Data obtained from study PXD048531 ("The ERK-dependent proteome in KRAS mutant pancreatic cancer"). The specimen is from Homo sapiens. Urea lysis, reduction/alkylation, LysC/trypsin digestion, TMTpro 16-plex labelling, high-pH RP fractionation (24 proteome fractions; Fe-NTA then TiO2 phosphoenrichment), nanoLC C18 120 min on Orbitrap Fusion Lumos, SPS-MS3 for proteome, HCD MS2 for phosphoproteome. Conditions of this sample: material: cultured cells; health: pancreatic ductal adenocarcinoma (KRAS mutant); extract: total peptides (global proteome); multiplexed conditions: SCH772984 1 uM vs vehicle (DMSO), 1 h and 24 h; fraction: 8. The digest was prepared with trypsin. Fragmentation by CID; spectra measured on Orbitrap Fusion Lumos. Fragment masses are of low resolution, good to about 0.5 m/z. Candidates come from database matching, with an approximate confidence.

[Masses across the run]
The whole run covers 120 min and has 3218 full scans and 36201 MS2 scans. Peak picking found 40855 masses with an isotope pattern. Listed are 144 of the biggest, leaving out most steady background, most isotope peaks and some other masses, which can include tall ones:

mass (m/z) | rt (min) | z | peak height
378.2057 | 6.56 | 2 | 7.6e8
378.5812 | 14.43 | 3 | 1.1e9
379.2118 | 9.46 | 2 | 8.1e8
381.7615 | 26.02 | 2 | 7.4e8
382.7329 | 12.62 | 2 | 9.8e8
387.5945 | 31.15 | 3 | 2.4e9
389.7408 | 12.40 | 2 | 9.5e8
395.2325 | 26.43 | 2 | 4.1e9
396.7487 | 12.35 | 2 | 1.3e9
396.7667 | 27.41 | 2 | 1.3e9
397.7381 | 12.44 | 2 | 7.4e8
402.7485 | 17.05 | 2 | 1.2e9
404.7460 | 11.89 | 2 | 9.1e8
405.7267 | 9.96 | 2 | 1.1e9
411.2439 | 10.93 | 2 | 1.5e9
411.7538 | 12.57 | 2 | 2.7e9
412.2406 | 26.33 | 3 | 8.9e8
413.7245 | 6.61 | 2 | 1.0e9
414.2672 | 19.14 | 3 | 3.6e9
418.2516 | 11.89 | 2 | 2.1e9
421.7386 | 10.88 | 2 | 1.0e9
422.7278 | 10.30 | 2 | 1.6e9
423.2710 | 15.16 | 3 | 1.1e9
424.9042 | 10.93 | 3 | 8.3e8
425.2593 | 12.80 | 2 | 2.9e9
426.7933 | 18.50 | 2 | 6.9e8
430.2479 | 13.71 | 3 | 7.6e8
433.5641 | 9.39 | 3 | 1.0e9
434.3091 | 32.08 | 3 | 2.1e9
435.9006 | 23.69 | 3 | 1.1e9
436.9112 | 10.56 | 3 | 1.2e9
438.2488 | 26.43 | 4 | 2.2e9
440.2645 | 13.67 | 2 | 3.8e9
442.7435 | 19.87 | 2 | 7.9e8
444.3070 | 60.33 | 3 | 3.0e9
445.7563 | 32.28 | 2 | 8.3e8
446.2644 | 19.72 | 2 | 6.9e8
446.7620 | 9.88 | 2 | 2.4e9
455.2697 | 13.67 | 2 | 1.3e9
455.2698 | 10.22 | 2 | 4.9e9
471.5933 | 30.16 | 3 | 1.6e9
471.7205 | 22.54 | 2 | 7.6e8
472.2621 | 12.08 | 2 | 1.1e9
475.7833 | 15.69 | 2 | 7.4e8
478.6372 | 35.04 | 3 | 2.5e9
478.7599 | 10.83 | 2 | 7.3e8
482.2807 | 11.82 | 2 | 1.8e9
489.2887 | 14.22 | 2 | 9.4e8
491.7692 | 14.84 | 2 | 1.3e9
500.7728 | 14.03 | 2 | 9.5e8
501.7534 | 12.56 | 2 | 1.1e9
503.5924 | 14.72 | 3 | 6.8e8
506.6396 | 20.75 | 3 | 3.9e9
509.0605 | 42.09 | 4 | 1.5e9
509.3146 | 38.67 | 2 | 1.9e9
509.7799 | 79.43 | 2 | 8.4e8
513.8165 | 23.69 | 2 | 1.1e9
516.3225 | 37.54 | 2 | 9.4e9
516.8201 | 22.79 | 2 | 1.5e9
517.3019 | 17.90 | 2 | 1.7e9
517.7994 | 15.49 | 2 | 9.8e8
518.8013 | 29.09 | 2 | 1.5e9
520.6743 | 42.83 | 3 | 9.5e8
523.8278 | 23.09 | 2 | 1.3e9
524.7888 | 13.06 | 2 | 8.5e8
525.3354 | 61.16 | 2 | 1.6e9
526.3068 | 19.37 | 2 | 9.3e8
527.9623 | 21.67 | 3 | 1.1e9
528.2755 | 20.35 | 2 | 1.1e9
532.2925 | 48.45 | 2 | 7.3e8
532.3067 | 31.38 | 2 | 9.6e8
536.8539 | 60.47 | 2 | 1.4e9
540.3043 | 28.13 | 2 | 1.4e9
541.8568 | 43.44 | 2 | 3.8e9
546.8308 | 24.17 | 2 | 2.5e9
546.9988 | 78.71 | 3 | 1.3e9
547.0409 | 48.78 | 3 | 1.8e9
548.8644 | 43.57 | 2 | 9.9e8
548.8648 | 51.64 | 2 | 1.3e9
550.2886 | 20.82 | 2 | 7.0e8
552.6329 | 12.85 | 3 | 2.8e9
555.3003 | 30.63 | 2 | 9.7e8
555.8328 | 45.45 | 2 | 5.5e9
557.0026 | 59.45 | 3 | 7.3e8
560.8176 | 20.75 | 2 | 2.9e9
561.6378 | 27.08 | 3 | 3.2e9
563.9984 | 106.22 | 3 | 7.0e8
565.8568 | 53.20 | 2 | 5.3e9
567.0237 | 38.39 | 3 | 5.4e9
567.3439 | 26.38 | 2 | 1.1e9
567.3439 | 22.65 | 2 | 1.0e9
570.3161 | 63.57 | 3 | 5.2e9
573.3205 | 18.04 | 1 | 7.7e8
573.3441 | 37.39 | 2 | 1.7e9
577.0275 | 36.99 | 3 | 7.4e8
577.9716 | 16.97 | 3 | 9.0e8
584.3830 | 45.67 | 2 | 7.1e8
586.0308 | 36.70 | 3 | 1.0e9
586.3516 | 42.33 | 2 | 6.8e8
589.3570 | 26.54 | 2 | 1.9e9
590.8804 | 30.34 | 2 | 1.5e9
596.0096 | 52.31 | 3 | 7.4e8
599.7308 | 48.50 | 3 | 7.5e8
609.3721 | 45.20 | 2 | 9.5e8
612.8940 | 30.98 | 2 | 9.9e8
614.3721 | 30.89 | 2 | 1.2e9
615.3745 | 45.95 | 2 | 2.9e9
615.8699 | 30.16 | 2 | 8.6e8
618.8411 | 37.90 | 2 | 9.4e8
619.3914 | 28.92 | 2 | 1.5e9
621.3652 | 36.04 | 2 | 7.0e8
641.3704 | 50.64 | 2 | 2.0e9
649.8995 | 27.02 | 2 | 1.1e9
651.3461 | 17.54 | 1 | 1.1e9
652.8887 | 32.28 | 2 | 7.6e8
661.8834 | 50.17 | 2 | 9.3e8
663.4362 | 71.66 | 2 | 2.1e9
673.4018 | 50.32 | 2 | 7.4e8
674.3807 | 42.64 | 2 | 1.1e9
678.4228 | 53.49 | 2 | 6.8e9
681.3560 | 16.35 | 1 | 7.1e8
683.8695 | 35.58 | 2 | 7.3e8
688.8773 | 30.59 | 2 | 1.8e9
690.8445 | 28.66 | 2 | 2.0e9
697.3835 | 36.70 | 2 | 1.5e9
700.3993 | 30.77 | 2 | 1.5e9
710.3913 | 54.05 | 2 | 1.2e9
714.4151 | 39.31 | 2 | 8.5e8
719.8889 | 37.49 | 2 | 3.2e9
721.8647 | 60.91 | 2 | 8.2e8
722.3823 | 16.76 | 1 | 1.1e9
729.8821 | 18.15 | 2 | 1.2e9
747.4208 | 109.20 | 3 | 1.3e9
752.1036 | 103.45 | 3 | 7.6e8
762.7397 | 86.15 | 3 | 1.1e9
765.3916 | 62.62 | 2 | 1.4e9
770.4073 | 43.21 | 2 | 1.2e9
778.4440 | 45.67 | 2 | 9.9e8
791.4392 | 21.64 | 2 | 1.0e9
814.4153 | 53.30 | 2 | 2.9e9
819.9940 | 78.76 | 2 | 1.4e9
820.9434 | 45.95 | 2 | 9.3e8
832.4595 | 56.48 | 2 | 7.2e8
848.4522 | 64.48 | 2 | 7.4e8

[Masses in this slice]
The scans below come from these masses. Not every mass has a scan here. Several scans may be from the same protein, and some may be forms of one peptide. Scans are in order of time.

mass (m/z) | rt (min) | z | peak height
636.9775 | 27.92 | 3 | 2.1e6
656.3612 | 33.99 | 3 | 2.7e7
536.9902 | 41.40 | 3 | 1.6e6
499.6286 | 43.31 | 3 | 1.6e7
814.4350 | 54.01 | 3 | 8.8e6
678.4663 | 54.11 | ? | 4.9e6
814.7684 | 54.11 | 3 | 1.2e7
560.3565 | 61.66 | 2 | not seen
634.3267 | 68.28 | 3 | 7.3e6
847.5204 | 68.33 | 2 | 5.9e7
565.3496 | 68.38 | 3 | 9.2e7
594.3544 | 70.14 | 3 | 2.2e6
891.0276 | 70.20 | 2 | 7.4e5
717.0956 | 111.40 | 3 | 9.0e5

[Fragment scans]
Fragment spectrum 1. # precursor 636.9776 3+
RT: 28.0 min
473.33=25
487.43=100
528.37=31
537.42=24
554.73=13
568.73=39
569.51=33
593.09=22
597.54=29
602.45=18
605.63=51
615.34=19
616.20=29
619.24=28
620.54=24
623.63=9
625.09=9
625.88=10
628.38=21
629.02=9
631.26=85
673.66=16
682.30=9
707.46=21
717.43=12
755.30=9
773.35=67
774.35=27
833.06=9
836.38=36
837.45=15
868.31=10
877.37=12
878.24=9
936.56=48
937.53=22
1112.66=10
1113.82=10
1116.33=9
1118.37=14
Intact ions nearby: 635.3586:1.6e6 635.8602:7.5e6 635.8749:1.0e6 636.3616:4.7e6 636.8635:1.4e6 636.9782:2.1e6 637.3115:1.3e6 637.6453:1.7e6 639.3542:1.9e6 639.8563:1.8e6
Matches:
#1 [TMTpro]-C[Carbamidomethyl]LEEHYGTSPGQAR [99%]
Protein: Breast cancer anti-estrogen resistance protein 3 (BCAR3, O75815)
Marked peaks:
  487.43 b5++
  528.37 y5
  537.42 y10++
  568.73 b6++
  597.54 b7++
  615.34 y6
  631.26 prec-H2O+++
  707.46 b3
  773.35 y8
  774.35 y8 isotope
  836.38 b4
  837.45 b4 isotope
  868.31 b13++
  936.56 y9
  937.53 y9 isotope

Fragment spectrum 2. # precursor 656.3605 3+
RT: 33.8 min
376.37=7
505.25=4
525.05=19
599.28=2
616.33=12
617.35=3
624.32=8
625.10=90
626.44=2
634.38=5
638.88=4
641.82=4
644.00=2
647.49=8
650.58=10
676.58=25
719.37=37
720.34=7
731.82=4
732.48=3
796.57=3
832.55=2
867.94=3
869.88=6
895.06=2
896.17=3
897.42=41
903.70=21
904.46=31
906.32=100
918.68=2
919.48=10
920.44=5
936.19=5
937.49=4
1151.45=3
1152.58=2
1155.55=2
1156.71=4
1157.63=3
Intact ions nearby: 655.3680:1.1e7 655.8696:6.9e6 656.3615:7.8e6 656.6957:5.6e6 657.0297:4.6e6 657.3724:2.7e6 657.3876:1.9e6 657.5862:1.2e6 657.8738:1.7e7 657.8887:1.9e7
Matches:
#1 [TMTpro]-AEVDAEK[TMTpro]PGATDR [99%]
Protein: Rho guanine nucleotide exchange factor 1 (ARHGEF1, Q92888)
Marked peaks:
  376.37 b1
  505.25 b2
  525.05 y7++
  599.28 y6-NH3
  616.33 y6
  617.35 y6 isotope
  625.10 y9++
  650.58 prec-H2O+++
  676.58 b7++
  719.37 b4
  720.34 b4 isotope
  731.82 y11++
  796.57 y12++
  897.42 b12++
  919.48 b6
  920.44 b6 isotope

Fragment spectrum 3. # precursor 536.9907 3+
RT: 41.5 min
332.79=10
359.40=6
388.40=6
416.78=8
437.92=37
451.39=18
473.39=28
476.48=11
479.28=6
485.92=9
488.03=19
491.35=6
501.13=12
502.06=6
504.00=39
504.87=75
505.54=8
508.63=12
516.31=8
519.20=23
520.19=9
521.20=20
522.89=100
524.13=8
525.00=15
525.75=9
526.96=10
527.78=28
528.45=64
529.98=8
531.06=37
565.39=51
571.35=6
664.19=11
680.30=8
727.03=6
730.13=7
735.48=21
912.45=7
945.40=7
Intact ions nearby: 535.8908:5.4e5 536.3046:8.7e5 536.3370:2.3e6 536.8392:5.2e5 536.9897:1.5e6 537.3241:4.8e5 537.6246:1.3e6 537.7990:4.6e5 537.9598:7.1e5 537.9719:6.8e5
Matches:
#1 [TMTpro]-QQSSPLVNK[TMTpro] [85%]
#2 [TMTpro]-NPGITSAVNK[TMTpro] [5%]
Another sequence also explains some of the peaks.
Protein: G patch domain-containing protein 1 (GPATCH1, Q9BRR8)
Marked peaks (best match):
  332.79 y3++
  359.40 b4-H2O++
  416.78 b5++
  437.92 y5++
  451.39 y1
  473.39 b6++
  522.89 b7++
  525.00 y7++
  531.06 prec-H2O+++
  565.39 y2
  735.48 b4
  945.40 b6

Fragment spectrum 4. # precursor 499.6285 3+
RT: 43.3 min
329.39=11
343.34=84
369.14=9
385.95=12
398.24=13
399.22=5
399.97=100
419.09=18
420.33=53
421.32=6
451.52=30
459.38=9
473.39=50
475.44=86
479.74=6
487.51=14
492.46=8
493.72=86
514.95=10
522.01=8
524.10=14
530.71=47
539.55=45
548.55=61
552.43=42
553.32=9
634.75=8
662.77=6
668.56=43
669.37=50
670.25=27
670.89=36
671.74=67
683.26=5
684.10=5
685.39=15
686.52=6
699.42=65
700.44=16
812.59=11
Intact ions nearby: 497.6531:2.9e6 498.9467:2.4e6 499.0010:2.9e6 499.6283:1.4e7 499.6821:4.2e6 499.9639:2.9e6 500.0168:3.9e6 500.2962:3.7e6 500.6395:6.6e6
Matches:
#1 [TMTpro]-DQHLFTK[TMTpro] [99%]
Protein: Mitochondrial inner membrane m-AAA protease component paraplegin (SPG7, Q9UQ90)
Marked peaks:
  343.34 b3++
  399.97 b4++
  420.33 b1
  421.32 b1 isotope
  451.52 y1
  473.39 b5++
  475.44 y5++
  493.72 prec-H2O+++
  514.95 b6-H2O++
  524.10 b6++
  539.55 y6++
  548.55 b2
  552.43 y2
  553.32 y2 isotope
  685.39 b3
  686.52 b3 isotope
  699.42 y3
  700.44 y3 isotope
  812.59 y4

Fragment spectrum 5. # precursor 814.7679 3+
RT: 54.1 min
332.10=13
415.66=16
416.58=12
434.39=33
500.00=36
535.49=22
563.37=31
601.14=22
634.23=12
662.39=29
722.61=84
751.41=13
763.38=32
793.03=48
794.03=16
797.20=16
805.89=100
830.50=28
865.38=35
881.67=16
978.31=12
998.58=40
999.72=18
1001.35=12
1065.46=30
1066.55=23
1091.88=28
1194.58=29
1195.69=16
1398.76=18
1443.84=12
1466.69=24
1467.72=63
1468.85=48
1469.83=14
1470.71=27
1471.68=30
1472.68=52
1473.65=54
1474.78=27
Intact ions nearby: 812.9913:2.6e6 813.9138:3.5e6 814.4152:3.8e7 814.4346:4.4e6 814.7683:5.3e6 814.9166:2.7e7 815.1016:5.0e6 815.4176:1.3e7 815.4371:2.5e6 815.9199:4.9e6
Matches:
#1 [TMTpro]-DAAAGPDVGAAGDAPAPAPNK[TMTpro] via the M+1 peak [85%]
Protein: Diacylglycerol O-acyltransferase 1 (DGAT1, O75907)
Marked peaks:
  332.10 y3++
  415.66 y5++
  500.00 y7++
  535.49 y8++
  601.14 b11++
  662.39 y3
  722.61 b14++
  830.50 y5
  881.67 b18-H2O++
  998.58 y7
  999.72 y7 isotope
  1001.35 b8
  1443.84 b14

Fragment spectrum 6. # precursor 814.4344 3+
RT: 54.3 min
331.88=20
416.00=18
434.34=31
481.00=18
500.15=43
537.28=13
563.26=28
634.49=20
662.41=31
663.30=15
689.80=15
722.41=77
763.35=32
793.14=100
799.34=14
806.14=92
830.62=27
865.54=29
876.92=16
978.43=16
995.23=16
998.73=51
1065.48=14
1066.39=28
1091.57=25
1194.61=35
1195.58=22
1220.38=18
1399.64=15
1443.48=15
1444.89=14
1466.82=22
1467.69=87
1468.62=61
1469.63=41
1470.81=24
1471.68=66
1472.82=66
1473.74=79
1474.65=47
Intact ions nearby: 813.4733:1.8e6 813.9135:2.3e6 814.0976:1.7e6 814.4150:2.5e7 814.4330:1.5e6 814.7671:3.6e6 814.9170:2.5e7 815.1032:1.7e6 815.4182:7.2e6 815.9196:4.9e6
Matches:
#1 [TMTpro]-DAAAGPDVGAAGDAPAPAPNK[TMTpro] [60%]
Protein: Diacylglycerol O-acyltransferase 1 (DGAT1, O75907), if the peptide is right
Marked peaks:
  331.88 y3++
  416.00 y5++
  500.15 y7++
  662.41 y3
  663.30 y3 isotope
  722.41 b14++
  830.62 y5
  876.92 y16++
  998.73 y7

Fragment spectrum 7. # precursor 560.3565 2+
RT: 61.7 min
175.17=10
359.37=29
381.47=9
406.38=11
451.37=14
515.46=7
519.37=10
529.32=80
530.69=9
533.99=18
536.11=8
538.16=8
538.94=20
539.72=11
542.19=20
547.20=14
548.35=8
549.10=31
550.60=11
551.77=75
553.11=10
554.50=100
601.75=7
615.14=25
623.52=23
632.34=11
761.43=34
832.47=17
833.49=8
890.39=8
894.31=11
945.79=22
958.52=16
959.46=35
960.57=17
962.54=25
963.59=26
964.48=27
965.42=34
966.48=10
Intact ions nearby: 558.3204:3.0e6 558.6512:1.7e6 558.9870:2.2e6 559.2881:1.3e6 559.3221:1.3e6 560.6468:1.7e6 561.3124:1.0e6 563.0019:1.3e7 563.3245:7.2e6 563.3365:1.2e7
Matches:
#1 [TMTpro]-TLLELAR [15%]
#2 [TMTpro]-TILELAR [15%]
Leucine and isoleucine cannot be told apart here.
Protein: Urocortin (UCN, P55089) (or a close relative), if the peptide is right
Marked peaks (best match):
  175.17 y1
  359.37 y3
  406.38 b1
  519.37 b2
  551.77 prec-H2O++
  601.75 y5
  632.34 b3
  761.43 b4
  945.79 b6

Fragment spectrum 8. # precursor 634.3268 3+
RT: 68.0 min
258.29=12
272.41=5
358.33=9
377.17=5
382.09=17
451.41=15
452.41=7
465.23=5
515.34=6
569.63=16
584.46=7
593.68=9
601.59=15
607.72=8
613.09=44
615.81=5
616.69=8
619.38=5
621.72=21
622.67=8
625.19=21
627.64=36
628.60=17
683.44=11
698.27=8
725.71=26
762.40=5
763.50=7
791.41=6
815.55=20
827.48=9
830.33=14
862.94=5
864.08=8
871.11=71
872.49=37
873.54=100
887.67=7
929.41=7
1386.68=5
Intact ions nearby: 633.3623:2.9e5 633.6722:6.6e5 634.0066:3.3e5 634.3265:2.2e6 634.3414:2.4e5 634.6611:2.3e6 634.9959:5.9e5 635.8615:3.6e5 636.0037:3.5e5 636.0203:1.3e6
Matches:
#1 [TMTpro]-FC[Carbamidomethyl]AFVQEAESRPR [99%]
Protein: Rho guanine nucleotide exchange factor 1 (ARHGEF1, Q92888)
Marked peaks:
  258.29 y4++
  272.41 y2
  358.33 y6++
  465.23 b5++
  515.34 y4
  584.46 a2
  593.68 b7++
  683.44 b3
  698.27 y6-NH3
  725.71 y12++
  815.55 b11++
  827.48 y7-NH3
  830.33 b4
  864.08 b12++
  929.41 b5
  1386.68 b9

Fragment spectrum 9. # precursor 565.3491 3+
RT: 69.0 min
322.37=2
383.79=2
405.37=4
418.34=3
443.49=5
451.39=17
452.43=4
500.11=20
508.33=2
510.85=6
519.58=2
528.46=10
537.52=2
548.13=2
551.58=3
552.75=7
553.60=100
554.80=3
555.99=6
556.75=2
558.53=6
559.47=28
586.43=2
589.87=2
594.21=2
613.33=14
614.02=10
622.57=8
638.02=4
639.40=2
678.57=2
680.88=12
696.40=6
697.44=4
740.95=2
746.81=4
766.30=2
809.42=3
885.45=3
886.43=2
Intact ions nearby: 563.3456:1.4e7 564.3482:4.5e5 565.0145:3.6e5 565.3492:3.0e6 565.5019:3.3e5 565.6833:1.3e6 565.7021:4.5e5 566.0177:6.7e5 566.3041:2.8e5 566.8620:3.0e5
Matches:
#1 [TMTpro]-QEPLLIGSTK[TMTpro] [99%]
Protein: Fatty acid synthase (FASN, P49327)
Marked peaks:
  443.49 b5++
  451.39 y1
  452.43 y1 isotope
  500.11 b6++
  528.46 b7++
  559.47 prec-H2O+++
  613.33 b9-H2O++
  696.40 y4
  697.44 y4 isotope
  809.42 y5
  885.45 b5
  886.43 b5 isotope

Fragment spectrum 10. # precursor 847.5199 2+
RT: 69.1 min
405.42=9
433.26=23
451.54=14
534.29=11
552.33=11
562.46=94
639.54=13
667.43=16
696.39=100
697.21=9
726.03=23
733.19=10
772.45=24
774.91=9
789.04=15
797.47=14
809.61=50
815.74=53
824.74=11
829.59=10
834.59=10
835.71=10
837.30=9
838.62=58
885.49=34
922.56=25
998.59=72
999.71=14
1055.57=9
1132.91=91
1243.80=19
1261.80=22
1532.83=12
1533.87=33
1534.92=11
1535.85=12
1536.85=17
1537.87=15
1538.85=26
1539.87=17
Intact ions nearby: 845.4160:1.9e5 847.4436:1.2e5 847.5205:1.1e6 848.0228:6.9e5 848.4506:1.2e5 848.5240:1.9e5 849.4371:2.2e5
The same neutral mass as scan 9, at another charge and at about the same time. Recurring here: that scan's b5, y1, y4 and y5.
Matches:
#1 [TMTpro]-QEPLLIGSTK[TMTpro] [99%]
Protein: Fatty acid synthase (FASN, P49327)
Marked peaks:
  405.42 a1 or y5++
  433.26 b1
  451.54 y1
  534.29 a2 or y2-H2O
  552.33 y2
  562.46 b2
  639.54 y3
  696.39 y4
  697.21 y4 isotope
  772.45 b4
  809.61 y5
  838.62 prec-H2O++
  885.49 b5
  922.56 y6
  998.59 b6
  999.71 b6 isotope
  1055.57 b7
  1132.91 y8
  1243.80 b9
  1261.80 y9

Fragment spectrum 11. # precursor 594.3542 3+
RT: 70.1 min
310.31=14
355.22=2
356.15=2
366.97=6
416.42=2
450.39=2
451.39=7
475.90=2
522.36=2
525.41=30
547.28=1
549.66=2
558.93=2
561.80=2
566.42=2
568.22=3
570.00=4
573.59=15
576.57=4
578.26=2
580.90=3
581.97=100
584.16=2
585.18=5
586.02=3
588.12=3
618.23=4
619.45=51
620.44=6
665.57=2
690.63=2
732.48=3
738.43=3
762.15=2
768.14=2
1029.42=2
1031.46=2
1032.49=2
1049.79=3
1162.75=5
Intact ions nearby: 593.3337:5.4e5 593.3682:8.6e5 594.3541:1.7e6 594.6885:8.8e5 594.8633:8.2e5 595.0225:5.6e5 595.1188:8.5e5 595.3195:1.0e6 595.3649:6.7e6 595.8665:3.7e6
Matches:
#1 [TMTpro]-SVVC[Carbamidomethyl]EAVIPAK[TMTpro] [99%]
Protein: 3-hydroxy-3-methylglutaryl-coenzyme A reductase (HMGCR, P04035)
Marked peaks:
  310.31 y3++
  366.97 y4++
  451.39 y1
  475.90 b6++
  522.36 y2
  525.41 b7++
  581.97 b8++
  619.45 y3
  620.44 y3 isotope
  1162.75 b8

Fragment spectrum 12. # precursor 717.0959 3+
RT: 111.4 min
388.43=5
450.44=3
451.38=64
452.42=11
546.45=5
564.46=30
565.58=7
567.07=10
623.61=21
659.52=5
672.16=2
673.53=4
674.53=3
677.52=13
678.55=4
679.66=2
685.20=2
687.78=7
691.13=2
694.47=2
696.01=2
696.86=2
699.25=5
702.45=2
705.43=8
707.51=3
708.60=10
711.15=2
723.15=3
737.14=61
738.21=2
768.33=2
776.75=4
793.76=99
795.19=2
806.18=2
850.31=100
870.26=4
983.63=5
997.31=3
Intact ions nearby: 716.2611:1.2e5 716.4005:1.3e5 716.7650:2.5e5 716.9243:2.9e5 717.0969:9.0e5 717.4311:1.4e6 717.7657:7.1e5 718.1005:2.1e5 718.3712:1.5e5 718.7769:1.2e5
Matches:
#1 [TMTpro]-TTSDYFLLQVLLK[TMTpro] [99%]
Protein: SUMO-activating enzyme subunit 1 (SAE1, Q9UBE0)
Marked peaks:
  451.38 y1
  452.42 y1 isotope
  546.45 y2-H2O
  564.46 y2
  565.58 y2 isotope
  567.07 b7++
  623.61 b8++
  659.52 y3-H2O
  677.52 y3
  737.14 b10++
  776.75 y4
  793.76 b11++
  850.31 b12++

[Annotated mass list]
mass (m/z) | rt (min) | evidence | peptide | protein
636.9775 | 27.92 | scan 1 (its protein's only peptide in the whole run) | [TMTpro]-C[Carbamidomethyl]LEEHYGTSPGQAR | BCAR3 (rests on one peptide)
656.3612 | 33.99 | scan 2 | [TMTpro]-AEVDAEK[TMTpro]PGATDR | ARHGEF1
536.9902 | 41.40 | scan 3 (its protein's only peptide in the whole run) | [TMTpro]-QQSSPLVNK[TMTpro] | GPATCH1 (rests on one peptide)
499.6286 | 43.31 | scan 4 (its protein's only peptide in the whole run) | [TMTpro]-DQHLFTK[TMTpro] | SPG7 (rests on one peptide)
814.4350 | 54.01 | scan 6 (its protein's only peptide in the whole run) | [TMTpro]-DAAAGPDVGAAGDAPAPAPNK[TMTpro] (uncertain) | DGAT1, if the peptide is right (rests on one peptide)
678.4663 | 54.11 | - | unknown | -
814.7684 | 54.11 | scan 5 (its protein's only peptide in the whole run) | [TMTpro]-DAAAGPDVGAAGDAPAPAPNK[TMTpro] via the M+1 peak | DGAT1 (rests on one peptide)
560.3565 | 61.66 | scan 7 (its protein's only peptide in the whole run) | [TMTpro]-TLLELAR (only a guess) | UCN (or a close relative), if the peptide is right (rests on one peptide)
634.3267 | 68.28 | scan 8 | [TMTpro]-FC[Carbamidomethyl]AFVQEAESRPR | ARHGEF1
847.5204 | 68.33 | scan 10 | [TMTpro]-QEPLLIGSTK[TMTpro] | FASN
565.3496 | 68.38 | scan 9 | [TMTpro]-QEPLLIGSTK[TMTpro] | FASN
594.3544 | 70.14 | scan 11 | [TMTpro]-SVVC[Carbamidomethyl]EAVIPAK[TMTpro] | HMGCR
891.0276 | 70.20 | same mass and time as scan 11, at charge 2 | [TMTpro]-SVVC[Carbamidomethyl]EAVIPAK[TMTpro] | HMGCR
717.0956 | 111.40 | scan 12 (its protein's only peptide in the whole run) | [TMTpro]-TTSDYFLLQVLLK[TMTpro] | SAE1 (rests on one peptide)

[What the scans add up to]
- Scans 2 and 8: 2 peptides of Rho guanine nucleotide exchange factor 1 (ARHGEF1, Q92888). These scans cover residues 289-301 and 536-548 of its 912 residues.